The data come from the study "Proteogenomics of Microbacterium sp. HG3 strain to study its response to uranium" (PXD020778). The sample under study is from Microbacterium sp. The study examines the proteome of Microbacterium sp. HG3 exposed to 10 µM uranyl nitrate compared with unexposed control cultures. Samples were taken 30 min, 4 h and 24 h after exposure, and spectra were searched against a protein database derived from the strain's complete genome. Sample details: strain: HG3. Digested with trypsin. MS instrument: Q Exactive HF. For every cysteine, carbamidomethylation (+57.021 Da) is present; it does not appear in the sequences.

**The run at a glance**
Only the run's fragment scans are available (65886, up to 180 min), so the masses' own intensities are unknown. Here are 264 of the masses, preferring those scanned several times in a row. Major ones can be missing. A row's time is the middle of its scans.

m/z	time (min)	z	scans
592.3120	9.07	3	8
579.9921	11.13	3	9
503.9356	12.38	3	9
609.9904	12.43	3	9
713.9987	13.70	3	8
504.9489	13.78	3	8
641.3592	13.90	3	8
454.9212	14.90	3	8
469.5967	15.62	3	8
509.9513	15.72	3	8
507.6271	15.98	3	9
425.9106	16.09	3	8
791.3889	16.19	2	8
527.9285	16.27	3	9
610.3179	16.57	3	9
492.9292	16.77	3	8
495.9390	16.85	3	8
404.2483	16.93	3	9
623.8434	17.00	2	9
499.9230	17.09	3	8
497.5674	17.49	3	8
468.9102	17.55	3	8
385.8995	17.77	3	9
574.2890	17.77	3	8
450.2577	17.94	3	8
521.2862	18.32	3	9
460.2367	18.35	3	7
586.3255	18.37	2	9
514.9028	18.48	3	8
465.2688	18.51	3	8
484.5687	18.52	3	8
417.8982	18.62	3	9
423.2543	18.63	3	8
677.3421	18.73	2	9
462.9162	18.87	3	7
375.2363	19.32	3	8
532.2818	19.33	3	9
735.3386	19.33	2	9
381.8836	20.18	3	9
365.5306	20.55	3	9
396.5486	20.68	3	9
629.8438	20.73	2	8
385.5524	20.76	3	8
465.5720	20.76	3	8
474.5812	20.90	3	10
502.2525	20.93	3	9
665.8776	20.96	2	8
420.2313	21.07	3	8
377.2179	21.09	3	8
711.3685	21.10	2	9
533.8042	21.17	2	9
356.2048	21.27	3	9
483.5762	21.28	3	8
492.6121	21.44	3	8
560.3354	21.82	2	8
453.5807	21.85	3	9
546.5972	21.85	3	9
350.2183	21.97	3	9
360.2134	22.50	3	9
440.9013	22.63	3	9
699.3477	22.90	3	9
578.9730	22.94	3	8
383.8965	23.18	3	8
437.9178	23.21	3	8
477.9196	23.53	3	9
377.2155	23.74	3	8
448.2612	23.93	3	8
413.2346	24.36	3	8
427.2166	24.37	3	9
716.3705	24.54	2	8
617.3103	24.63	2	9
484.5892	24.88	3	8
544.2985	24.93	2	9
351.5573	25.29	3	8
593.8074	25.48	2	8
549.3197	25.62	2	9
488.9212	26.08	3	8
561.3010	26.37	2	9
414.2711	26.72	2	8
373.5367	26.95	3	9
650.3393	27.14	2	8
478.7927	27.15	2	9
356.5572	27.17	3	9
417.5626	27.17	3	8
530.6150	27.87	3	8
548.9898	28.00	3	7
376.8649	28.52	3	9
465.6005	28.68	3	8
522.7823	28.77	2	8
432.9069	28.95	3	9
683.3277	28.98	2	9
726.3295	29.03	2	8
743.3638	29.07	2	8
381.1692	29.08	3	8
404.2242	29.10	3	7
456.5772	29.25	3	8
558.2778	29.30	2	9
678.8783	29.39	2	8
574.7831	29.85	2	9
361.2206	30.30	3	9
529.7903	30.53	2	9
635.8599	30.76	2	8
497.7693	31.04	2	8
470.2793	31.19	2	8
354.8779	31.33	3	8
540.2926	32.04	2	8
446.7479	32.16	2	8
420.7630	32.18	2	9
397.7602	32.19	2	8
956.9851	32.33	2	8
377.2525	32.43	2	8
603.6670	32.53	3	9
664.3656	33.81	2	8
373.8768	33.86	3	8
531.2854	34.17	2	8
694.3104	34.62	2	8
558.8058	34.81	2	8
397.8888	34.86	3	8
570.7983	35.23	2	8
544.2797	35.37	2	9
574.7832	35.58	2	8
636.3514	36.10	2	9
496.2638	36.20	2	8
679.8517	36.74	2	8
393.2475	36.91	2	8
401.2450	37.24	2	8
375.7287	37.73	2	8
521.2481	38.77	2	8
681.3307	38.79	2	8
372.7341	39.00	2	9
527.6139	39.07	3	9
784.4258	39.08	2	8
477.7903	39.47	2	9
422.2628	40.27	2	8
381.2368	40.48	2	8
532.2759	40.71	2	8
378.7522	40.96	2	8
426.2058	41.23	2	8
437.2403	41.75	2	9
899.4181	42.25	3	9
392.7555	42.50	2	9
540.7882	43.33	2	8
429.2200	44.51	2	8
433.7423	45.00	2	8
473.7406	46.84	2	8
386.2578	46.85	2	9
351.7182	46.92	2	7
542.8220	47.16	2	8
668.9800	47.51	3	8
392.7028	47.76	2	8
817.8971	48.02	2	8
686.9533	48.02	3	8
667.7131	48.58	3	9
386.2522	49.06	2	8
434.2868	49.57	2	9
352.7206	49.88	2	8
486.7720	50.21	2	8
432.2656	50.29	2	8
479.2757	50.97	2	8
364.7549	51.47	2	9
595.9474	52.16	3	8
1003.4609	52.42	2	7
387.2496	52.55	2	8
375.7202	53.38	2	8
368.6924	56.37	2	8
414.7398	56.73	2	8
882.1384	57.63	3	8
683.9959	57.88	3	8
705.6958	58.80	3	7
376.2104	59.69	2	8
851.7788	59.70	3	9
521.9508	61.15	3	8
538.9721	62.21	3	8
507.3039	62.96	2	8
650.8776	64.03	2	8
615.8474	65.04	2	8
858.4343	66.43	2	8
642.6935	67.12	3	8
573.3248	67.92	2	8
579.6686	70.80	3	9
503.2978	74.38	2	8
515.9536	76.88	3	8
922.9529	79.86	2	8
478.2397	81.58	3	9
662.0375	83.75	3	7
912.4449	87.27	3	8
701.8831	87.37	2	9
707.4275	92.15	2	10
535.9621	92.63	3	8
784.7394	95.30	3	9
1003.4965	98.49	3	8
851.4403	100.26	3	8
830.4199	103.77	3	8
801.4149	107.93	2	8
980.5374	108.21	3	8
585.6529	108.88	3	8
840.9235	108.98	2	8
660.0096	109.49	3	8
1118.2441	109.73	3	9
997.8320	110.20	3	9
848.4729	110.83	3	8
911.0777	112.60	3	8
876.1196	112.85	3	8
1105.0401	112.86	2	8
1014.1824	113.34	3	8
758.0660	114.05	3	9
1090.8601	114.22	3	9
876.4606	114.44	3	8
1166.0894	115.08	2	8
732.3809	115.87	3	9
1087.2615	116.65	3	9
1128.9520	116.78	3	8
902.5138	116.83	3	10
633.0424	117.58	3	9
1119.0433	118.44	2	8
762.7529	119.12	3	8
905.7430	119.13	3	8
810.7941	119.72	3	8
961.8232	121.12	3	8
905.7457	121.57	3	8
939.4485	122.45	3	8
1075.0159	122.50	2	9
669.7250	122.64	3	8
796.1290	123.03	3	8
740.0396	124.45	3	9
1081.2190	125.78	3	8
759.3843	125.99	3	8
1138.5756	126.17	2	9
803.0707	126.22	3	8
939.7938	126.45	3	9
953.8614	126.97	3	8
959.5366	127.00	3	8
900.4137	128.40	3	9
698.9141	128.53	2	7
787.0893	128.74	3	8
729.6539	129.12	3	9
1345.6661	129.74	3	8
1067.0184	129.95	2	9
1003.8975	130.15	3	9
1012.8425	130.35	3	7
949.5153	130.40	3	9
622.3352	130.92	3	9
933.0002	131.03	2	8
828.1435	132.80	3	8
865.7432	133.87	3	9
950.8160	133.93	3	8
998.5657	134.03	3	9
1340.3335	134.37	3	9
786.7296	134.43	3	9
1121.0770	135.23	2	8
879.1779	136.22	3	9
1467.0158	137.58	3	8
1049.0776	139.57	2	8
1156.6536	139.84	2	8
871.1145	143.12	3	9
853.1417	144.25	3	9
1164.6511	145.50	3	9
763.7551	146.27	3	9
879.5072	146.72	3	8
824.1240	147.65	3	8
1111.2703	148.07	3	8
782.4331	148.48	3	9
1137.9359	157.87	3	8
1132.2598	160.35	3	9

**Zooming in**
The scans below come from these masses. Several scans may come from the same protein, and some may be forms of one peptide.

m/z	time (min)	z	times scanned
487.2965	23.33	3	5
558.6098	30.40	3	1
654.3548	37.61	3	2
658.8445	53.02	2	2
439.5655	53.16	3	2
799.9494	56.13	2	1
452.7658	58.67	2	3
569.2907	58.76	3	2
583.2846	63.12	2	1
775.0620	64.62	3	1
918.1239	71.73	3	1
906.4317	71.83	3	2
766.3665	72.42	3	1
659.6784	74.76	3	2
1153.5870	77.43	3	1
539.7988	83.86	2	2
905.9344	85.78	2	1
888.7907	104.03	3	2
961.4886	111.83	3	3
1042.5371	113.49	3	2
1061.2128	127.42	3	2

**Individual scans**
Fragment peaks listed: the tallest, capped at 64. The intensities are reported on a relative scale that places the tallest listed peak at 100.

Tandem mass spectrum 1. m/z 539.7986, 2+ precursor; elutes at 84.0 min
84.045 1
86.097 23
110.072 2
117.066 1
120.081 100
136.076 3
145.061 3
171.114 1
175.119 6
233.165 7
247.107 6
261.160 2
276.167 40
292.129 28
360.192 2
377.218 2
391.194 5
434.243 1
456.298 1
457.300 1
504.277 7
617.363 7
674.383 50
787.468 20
Fragment annotation:
175.119,y1 +R
276.167,y2 +T
391.194,y3 +D
504.277,y4 +L
617.363,y5 +L
674.383,y6 +G
787.468,y7 +L
145.061,b2 +SG
292.129,b3 +F
117.066,a2
171.114,int LG
233.165,int FL-CO
261.160,int FL
86.097,imm. L/I
120.081,imm. F
Candidates: {"SGFLGLLDTR": "99%"}

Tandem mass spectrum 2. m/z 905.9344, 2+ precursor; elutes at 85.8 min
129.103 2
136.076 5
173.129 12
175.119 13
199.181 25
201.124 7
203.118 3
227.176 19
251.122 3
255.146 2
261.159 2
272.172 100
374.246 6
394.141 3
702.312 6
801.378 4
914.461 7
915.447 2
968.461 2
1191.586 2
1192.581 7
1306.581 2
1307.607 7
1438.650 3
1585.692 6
Fragment annotation:
175.119,y1 +R
272.172,y2 +P
702.312,y6
801.378,y7 +V
914.461,y8 +I
1191.586,y11 +GGY
1306.581,y12 +D
227.176,b2 +LI
374.246,b3 +F
255.146,y2-NH3
199.181,a2
261.159,int IF
136.076,imm. Y
Candidates: {"LIFMDGGYIVEEGDPR": "99%"}

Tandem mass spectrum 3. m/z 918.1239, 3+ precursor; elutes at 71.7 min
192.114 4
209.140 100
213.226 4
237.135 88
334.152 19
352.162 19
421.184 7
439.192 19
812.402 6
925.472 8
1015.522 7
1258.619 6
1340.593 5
Fragment annotation:
1015.522,y8
1258.619,y21 2+
237.135,b2 +HV
352.162,b3 +D
439.192,b4 +S
812.402,b7 +PLY
925.472,b8 +L
334.152,b3-H2O
421.184,b4-H2O
209.140,a2
Candidates: {"HVDSPLYLPSDDERIPQQAVWMR": "90%"}

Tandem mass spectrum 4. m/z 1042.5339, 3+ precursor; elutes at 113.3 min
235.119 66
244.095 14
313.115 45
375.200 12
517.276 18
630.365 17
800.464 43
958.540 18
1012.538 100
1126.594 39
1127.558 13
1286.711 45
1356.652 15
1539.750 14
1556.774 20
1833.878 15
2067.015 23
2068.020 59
Fragment annotation:
375.200,y3 +AER
517.276,y5 +AA
630.365,y6 +I
800.464,y8 +AV
1012.538,y10 +PD
1126.594,y11 +N
1356.652,y13 +TE
1556.774,y15 +AE
2067.015,y19
244.095,b3 +GDA
1539.750,y15-NH3
313.115,b4-H2O
235.119,int PH
2068.020,y19 isotope
Candidates: {"GDASVGFVLLVPHYLAETENPDAVIAAAER with an M+1 precursor": "60%", "GDASVGFVLLVPHYLAETEN[+0.9840]PDAVIAAAER": "10%"}
Deamidation and a 13C precursor both add about 1 Da.

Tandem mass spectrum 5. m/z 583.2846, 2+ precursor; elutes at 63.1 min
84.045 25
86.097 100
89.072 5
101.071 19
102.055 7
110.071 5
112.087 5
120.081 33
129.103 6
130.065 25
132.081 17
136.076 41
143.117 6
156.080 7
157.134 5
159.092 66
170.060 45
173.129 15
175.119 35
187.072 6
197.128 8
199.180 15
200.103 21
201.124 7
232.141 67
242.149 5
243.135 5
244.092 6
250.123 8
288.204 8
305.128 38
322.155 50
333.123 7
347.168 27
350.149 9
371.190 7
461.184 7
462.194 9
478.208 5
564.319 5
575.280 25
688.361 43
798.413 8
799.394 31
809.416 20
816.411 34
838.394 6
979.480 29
Fragment annotation:
175.119,y1 +R
232.141,y2 +G
347.168,y3 +D
462.194,y4 +D
575.280,y5 +L
688.361,y6 +L
816.411,y7 +Q
979.480,y8 +Y
350.149,b2 +WY
478.208,b3 +Q
798.413,y7-H2O
799.394,y7-NH3
461.184,b3-NH3
322.155,a2
242.149,int QL
84.045,imm. Q-NH3
86.097,imm. L/I
101.071,imm. Q
112.087,imm. R-NH3
136.076,imm. Y
159.092,imm. W
Candidates: {"WYQLLDDGR": "99%"}

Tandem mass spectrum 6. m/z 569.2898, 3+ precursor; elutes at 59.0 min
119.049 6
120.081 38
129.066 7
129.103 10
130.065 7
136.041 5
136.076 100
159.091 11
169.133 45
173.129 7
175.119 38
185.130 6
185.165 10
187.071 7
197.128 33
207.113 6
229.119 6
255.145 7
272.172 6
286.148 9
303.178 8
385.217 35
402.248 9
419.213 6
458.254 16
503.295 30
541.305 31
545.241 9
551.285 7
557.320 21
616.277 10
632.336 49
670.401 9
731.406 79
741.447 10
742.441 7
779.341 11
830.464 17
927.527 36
Fragment annotation:
175.119,y1 +R
303.178,y2 +Q
402.248,y3 +V
503.295,y4 +T
632.336,y5 +E
731.406,y6 +V
927.527,y8 +PV
129.066,b2 +AG
545.241,b6
616.277,b7 +A
779.341,b8 +Y
286.148,y2-NH3
385.217,y3-NH3
169.133,int PV-CO
187.071,int GE
197.128,int PV
229.119,int VE
136.076,imm. Y
Candidates: {"AGGEMVAYPVVETVQR": "99%"}
Further peaks fit a co-eluting peptide: VLAHGPTSTVALVWPR/3 at m/z 568.66, with y2 272.172, y3 458.254, y4 557.320, y5 670.401, y6 741.447

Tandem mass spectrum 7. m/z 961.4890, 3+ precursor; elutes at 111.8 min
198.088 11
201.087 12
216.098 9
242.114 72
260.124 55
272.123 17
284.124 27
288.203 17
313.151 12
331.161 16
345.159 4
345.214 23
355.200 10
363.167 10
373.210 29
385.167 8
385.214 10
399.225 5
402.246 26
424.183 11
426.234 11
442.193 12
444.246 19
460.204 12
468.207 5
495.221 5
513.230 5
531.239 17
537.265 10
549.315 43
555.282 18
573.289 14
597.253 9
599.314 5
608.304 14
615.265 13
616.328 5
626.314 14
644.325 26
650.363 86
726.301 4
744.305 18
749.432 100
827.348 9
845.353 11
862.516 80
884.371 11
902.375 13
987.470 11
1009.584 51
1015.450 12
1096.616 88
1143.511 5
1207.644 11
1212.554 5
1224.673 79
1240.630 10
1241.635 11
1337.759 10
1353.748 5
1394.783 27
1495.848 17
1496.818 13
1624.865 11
Fragment annotation:
288.203,y2 +IR
402.246,y3 +N
549.315,y4 +F
650.363,y5 +T
749.432,y6 +V
862.516,y7 +I
1009.584,y8 +F
1096.616,y9 +S
1224.673,y10 +Q
1337.759,y11 +I
1394.783,y12 +G
1624.865,y14 +ET
260.124,b3 +STA
373.210,b4 +I
444.246,b5 +A
573.289,b6 +E
644.325,b7 +A
1207.644,y10-NH3
242.114,b3-H2O
355.200,b4-H2O
426.234,b5-H2O
555.282,b6-H2O
626.314,b7-H2O
345.214,a4
616.328,a7
198.088,int QS-H2O
201.087,int AE
216.098,int QS
272.123,int AEA
284.124,int PAD
345.159,int QSF-H2O
363.167,int QSF
615.265,int PADTTE
Candidates: {"STAIAEAPADTTEETGIQSFIVTFNIR": "99%"}

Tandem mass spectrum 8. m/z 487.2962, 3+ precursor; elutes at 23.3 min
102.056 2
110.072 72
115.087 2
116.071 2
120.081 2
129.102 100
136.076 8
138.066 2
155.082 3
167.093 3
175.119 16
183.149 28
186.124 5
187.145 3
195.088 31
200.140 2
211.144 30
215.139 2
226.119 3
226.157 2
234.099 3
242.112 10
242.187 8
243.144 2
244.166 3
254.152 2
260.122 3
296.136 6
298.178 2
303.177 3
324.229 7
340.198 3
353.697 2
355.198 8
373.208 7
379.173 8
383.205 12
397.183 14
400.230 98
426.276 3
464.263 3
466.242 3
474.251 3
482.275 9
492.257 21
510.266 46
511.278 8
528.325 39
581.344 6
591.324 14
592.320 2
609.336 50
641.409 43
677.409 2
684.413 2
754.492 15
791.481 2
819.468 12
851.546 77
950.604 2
Fragment annotation:
175.119,y1 +R
303.177,y3 +GA
400.230,y4 +P
528.325,y5 +K
641.409,y6 +I
754.492,y7 +L
851.546,y8 +P
426.276,y8 2+
195.088,b2 +HG
296.136,b3 +T
397.183,b4 +T
510.266,b5 +I
609.336,b6 +V
353.697,b7 2+ +P
819.468,b8 +L
383.205,y4-NH3
379.173,b4-H2O
492.257,b5-H2O
591.324,b6-H2O
167.093,a2
482.275,a5
581.344,a6
791.481,a8
155.082,int PG
183.149,int PL-CO
187.145,int TI-CO
211.144,int PL
215.139,int TI
226.119,int PGA
226.157,int KP
242.112,int GTT-H2O
242.187,int IK
260.122,int GTT
324.229,int PLI
373.208,int GTTI
110.072,imm. H
Candidates: {"HGTTIVPLIKPGAR": "99%"}

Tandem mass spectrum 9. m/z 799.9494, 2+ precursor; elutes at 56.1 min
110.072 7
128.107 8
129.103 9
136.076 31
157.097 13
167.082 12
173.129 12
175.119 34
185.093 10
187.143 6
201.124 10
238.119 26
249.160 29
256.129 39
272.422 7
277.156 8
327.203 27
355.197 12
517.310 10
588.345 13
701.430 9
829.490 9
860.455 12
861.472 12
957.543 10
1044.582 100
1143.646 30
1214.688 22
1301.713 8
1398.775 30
Fragment annotation:
175.119,y1 +R
517.310,y4 +TLQ
588.345,y5 +A
701.430,y6 +L
829.490,y7 +Q
957.543,y8 +Q
1044.582,y9 +S
1143.646,y10 +V
1214.688,y11 +A
1301.713,y12 +S
1398.775,y13 +P
201.124,b2 +VT
173.129,a2
157.097,int PS-CO
167.082,int PS-H2O
185.093,int PS
238.119,int PSA-H2O
256.129,int PSA
355.197,int PSAV
Candidates: {"VTPSAVSQQLATLQR": "99%"}

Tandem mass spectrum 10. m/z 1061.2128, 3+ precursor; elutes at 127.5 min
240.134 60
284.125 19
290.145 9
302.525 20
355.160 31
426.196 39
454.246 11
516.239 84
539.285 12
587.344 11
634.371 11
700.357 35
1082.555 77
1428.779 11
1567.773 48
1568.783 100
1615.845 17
Fragment annotation:
290.145,y2 +DR
516.239,y4 +PE
700.357,y6 +AI
1082.555,y9 +PVW
1567.773,y14
284.125,b3 +ADP
355.160,b4 +A
426.196,b5 +A
539.285,b6 +L
240.134,int PAA
454.246,int PVWA
Candidates: {"ADPAALDDIVAAVHAALPAESTPVWAIPEDR": "90%"}

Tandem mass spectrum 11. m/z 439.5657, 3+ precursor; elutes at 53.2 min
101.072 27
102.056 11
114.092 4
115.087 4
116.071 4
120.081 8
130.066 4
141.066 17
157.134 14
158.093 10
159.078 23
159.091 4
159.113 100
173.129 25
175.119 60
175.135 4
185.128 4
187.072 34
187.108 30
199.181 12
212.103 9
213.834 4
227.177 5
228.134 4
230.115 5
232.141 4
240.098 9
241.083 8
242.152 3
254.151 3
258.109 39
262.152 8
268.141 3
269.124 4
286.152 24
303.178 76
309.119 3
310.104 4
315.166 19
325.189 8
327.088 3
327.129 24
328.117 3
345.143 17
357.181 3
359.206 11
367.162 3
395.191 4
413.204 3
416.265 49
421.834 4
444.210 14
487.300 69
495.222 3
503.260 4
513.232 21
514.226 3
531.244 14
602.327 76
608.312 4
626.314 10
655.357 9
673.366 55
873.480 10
Fragment annotation:
175.119,y1 +R
303.178,y2 +Q
416.265,y3 +I
487.300,y4 +A
602.327,y5 +D
673.366,y6 +A
873.480,y8 +SI
187.108,b2 +SV
315.166,b3 +Q
444.210,b4 +E
531.244,b5 +S
158.093,y1-NH3
286.152,y2-NH3
655.357,y6-H2O
513.232,b5-H2O
626.314,b6-H2O
159.113,a2
157.134,int IA-CO
159.078,int AD-CO
185.128,int IA
187.072,int AD
228.134,int VQ
230.115,int QE-CO
240.098,int QE-H2O
242.152,int IQ
258.109,int QE
327.129,int QES-H2O
345.143,int QES
101.072,imm. Q
102.056,imm. E
Candidates: {"SVQESIADAIQR": "99%"}

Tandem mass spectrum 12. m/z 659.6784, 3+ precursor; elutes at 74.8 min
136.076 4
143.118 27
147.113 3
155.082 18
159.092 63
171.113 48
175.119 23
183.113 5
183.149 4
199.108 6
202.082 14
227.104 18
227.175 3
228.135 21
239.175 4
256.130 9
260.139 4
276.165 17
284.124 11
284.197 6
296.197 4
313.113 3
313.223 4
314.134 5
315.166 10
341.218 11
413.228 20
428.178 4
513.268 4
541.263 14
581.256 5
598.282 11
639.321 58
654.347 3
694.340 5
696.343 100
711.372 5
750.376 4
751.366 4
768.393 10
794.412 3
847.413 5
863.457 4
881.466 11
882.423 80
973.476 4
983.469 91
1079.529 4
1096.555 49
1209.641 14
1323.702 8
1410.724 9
Fragment annotation:
175.119,y1 +R
276.165,y2 +T
413.228,y3 +H
639.321,y5 +PE
696.343,y6 +G
882.423,y7 +W
983.469,y8 +T
1096.555,y9 +L
1209.641,y10 +L
1410.724,y12 +SN
847.413,y15 2+ +GPE
171.113,b2 +LG
284.197,b3 +L
341.218,b4 +G
654.347,b7 +PES
768.393,b8 +N
881.466,b9 +L
1079.529,y9-NH3
750.376,b8-H2O
751.366,b8-NH3
863.457,b9-H2O
143.118,a2
313.223,a4
155.082,int GP
199.108,int PE-CO
202.082,int SN
227.104,int PE
227.175,int LL
228.135,int NL
284.124,int GPE
314.134,int PES
315.166,int SNL
428.178,int PESN
541.263,int PESNL
159.092,imm. W
Candidates: {"LGLGPESNLLTWGPEHTR": "99%"}

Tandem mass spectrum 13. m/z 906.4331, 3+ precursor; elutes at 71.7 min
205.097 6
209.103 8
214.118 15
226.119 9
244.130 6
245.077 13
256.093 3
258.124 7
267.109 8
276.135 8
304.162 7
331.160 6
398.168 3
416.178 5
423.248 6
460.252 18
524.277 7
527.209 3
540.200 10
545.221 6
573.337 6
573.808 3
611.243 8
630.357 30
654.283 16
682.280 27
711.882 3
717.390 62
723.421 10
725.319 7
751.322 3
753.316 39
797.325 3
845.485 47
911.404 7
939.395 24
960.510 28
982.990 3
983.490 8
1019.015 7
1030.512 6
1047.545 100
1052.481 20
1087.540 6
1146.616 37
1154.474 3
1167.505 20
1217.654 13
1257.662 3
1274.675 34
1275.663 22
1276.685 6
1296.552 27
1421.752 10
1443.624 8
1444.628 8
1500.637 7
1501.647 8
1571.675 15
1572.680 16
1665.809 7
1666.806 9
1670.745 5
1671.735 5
Fragment annotation:
304.162,y2 +ER
460.252,y4 +GV
573.337,y5 +L
630.357,y6 +G
717.390,y7 +S
845.485,y8 +K
423.248,y8 2+
960.510,y9 +D
1047.545,y10 +S
524.277,y10 2+
1146.616,y11 +V
573.808,y11 2+
1217.654,y12 +A
1274.675,y13 +G
1421.752,y14 +F
1665.809,y16 +DE
982.990,y18 2+ +WI
214.118,b3 +AAA
416.178,b5 +SD
545.221,b6 +E
682.280,b7 +H
753.316,b8 +A
939.395,b9 +W
1052.481,b10 +I
1167.505,b11 +D
1296.552,b12 +E
1443.624,b13 +F
1500.637,b14 +G
1571.675,b15 +A
1670.745,b16 +V
1030.512,y10-NH3
398.168,b5-H2O
527.209,b6-H2O
654.283,a7
725.319,a8
911.404,a9
205.097,int FG
209.103,int HA
244.130,int DK
245.077,int DE
258.124,int AW
267.109,int EH
276.135,int FGA
331.160,int SDK
1444.628,b13 isotope
1501.647,b14 isotope
1572.680,b15 isotope
1666.806,y16 isotope
1671.735,b16 isotope
Candidates: {"AAASDEHAWIDEFGAVSDKSGLGVER": "99%"}

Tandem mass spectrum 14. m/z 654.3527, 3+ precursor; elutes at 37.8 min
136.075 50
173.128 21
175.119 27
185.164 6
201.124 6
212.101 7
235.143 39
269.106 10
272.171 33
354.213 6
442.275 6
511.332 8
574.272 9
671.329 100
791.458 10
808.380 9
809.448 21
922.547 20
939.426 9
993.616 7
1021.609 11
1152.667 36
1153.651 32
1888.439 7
Fragment annotation:
175.119,y1 +R
574.272,y5
671.329,y6 +P
808.380,y7 +H
939.426,y8 +M
511.332,b5
809.448,b9
922.547,b10 +I
1021.609,b11 +V
1152.667,b12 +M
791.458,b9-H2O
993.616,a11
173.128,int SI-CO
201.124,int SI
212.101,int PGG
269.106,int MH
Candidates: {"RVAALPGGSIVMHPGPMNR with an M+1 precursor": "85%"}

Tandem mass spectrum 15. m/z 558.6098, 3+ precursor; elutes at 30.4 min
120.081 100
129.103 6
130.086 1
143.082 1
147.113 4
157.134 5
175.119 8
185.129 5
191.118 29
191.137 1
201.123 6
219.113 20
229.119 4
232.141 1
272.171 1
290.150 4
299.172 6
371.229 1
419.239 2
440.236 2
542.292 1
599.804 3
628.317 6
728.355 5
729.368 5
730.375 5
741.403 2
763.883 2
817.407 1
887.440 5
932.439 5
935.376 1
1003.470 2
Fragment annotation:
175.119,y1 +R
232.141,y2 +G
440.236,y4 +AH
628.317,y6 +ST
741.403,y7 +L
542.292,y9 2+ +RW
599.804,y10 2+ +D
728.355,y13 2+ +AAD
763.883,y14 2+ +A
219.113,b2 +FA
290.150,b3 +A
191.118,a2
143.082,int AA
201.123,int LS
120.081,imm. F
Candidates: {"FAAADDRWLSTAHGR": "99%"}

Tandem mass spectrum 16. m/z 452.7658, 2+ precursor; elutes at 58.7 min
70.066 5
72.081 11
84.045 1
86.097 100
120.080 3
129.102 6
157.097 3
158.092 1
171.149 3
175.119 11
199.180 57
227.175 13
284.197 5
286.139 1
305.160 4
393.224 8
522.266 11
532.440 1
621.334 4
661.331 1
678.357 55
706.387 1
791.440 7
Fragment annotation:
175.119,y1 +R
393.224,y3 +AF
522.266,y4 +E
621.334,y5 +V
678.357,y6 +G
791.440,y7 +L
227.175,b2 +LL
284.197,b3 +G
158.092,y1-NH3
305.160,y2-NH3
661.331,y6-NH3
199.180,a2
129.102,int GV-CO
157.097,int GV
286.139,int GVE
72.081,imm. V
84.045,imm. E-H2O
86.097,imm. L/I
120.080,imm. F
Candidates: {"LLGVEAFR": "99%"}

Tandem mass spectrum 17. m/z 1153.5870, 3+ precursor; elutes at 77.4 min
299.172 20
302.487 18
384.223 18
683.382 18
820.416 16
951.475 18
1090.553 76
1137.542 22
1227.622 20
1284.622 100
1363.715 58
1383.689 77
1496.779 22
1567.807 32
Fragment annotation:
1090.553,y10
1227.622,y11 +H
1284.622,y12 +G
1383.689,y13 +V
1496.779,y14 +I
1567.807,y15 +A
299.172,b4
683.382,b8
820.416,b9 +H
951.475,b10 +M
1137.542,b12 +AD
1363.715,b14 +LI
Candidates: {"VAGALAAEHMADLIGGEGEVAIVGHSQINSTGVER": "85%", "VAGALAAEHMADLIGGEGQVAIVGHSQINSTGVER with an M+1 precursor": "5%"}
Different peptides fit this precursor.

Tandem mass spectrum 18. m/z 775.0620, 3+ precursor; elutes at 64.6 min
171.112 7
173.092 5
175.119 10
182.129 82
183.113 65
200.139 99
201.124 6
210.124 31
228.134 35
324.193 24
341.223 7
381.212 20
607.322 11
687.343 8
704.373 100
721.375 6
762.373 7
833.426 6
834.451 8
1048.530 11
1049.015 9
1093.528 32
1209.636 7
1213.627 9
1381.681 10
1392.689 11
Fragment annotation:
607.322,y5
704.373,y6 +P
833.426,y7 +E
1093.528,y9 +PY
1048.530,y18 2+
228.134,b2 +QV
341.223,b3 +L
687.343,y6-NH3
210.124,b2-H2O
324.193,b3-NH3
381.212,b4-NH3
1213.627,b11-NH3
200.139,a2
171.112,int LG
173.092,int AT
Candidates: {"QVLGATFVREEPYEPPTRFS": "90%"}

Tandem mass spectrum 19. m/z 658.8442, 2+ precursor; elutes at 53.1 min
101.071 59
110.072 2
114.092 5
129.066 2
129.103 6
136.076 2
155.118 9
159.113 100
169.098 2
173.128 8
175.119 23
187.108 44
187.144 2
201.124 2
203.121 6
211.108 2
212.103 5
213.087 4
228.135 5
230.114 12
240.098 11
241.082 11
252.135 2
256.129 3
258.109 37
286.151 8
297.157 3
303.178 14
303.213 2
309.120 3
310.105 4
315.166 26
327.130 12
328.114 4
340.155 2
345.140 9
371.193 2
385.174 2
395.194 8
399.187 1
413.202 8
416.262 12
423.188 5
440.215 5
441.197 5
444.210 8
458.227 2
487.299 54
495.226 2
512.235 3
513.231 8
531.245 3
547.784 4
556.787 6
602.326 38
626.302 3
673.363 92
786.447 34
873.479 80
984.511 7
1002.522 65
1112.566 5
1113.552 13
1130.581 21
The same neutral mass as scan 11, in a different charge state and at about the same time. The peaks in common include scan 11's b5, y1, y2, y3, y4, y5, y6 and y8.
Fragment annotation:
175.119,y1 +R
303.178,y2 +Q
416.262,y3 +I
487.299,y4 +A
602.326,y5 +D
673.363,y6 +A
786.447,y7 +I
873.479,y8 +S
1002.522,y9 +E
1130.581,y10 +Q
187.108,b2 +SV
315.166,b3 +Q
444.210,b4 +E
531.245,b5 +S
286.151,y2-NH3
984.511,y9-H2O
1112.566,y10-H2O
1113.552,y10-NH3
556.787,y10-H2O 2+
169.098,b2-H2O
297.157,b3-H2O
513.231,b5-H2O
159.113,a2
173.128,int SI-CO
201.124,int SI
228.135,int VQ
230.114,int QE-CO
240.098,int QE-H2O
258.109,int QE
327.130,int QES-H2O
345.140,int QES
371.193,int IADA
458.227,int QESI
101.071,imm. Q
Candidates: {"SVQESIADAIQR": "99%"}

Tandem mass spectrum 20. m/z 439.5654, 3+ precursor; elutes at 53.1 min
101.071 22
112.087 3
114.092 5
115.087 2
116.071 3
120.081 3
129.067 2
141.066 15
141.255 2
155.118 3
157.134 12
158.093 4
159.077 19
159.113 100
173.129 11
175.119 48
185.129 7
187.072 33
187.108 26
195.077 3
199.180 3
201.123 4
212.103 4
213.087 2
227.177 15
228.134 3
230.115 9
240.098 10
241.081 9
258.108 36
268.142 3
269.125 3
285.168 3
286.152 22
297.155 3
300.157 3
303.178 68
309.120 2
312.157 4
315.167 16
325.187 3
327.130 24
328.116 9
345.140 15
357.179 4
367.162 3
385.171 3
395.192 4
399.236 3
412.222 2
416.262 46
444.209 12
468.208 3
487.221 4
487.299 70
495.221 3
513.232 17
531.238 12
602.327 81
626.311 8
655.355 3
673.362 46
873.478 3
Same neutral mass as scan 19, at another charge and at about the same time. The peaks in common include scan 19's b5, y1, y2, y3, y4, y5, y6 and y8.
Fragment annotation:
175.119,y1 +R
303.178,y2 +Q
416.262,y3 +I
487.299,y4 +A
602.327,y5 +D
673.362,y6 +A
873.478,y8 +SI
187.108,b2 +SV
315.167,b3 +Q
444.209,b4 +E
531.238,b5 +S
158.093,y1-NH3
285.168,y2-H2O
286.152,y2-NH3
399.236,y3-NH3
655.355,y6-H2O
297.155,b3-H2O
513.232,b5-H2O
626.311,b6-H2O
159.113,a2
157.134,int IA-CO
159.077,int AD-CO
173.129,int SI-CO
185.129,int IA
187.072,int AD
201.123,int SI
228.134,int VQ
230.115,int QE-CO
240.098,int QE-H2O
258.108,int QE
300.157,int IAD
327.130,int QES-H2O
345.140,int QES
357.179,int VQE
101.071,imm. Q
112.087,imm. R-NH3
Candidates: {"SVQESIADAIQR": "99%"}

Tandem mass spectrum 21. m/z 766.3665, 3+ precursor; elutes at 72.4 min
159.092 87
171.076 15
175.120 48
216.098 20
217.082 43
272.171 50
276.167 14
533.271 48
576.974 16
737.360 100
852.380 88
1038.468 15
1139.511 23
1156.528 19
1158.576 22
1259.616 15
Fragment annotation:
175.120,y1 +R
276.167,y2 +T
533.271,y5 +GEA
737.360,y7 +GF
852.380,y8 +D
1038.468,y9 +W
1139.511,y10 +T
217.082,b2 +TD
1158.576,b10
1259.616,b11 +T
159.092,imm. W
Candidates: {"TDAEIERETLTWDGFGEATR": "90%"}

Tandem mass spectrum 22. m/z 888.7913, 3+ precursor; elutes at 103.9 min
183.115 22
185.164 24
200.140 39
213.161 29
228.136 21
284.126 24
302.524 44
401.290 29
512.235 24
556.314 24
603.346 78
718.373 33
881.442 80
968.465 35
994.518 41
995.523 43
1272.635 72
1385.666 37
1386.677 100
Fragment annotation:
401.290,y3 +LIR
603.346,y5 +SD
718.373,y6 +D
881.442,y7 +Y
994.518,y8 +L
1385.666,y12
228.136,b2 +QV
556.314,b6
968.465,b10
200.140,a2
185.164,int VL-CO
213.161,int VL
284.126,int PAD
512.235,int PADEV
995.523,y8 isotope
Candidates: {"QVAGISPADEVLVNGGYLYDSDLIR": "90%"}

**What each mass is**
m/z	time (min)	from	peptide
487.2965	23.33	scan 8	HGTTIVPLIKPGAR
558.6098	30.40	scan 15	FAAADDRWLSTAHGR
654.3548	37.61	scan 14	RVAALPGGSIVMHPGPMNR with an M+1 precursor
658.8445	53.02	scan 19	SVQESIADAIQR
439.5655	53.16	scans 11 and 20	SVQESIADAIQR
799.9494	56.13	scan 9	VTPSAVSQQLATLQR
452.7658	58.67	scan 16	LLGVEAFR
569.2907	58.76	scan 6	AGGEMVAYPVVETVQR
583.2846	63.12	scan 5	WYQLLDDGR
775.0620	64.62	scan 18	QVLGATFVREEPYEPPTRFS
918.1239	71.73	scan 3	HVDSPLYLPSDDERIPQQAVWMR
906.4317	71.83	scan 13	AAASDEHAWIDEFGAVSDKSGLGVER
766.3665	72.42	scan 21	TDAEIERETLTWDGFGEATR
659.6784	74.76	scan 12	LGLGPESNLLTWGPEHTR
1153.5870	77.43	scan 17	VAGALAAEHMADLIGGEGEVAIVGHSQINSTGVER
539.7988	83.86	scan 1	SGFLGLLDTR
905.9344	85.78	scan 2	LIFMDGGYIVEEGDPR
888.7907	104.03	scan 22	QVAGISPADEVLVNGGYLYDSDLIR
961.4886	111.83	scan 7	STAIAEAPADTTEETGIQSFIVTFNIR
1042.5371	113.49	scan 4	GDASVGFVLLVPHYLAETENPDAVIAAAER with an M+1 precursor (uncertain)
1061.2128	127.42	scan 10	ADPAALDDIVAAVHAALPAESTPVWAIPEDR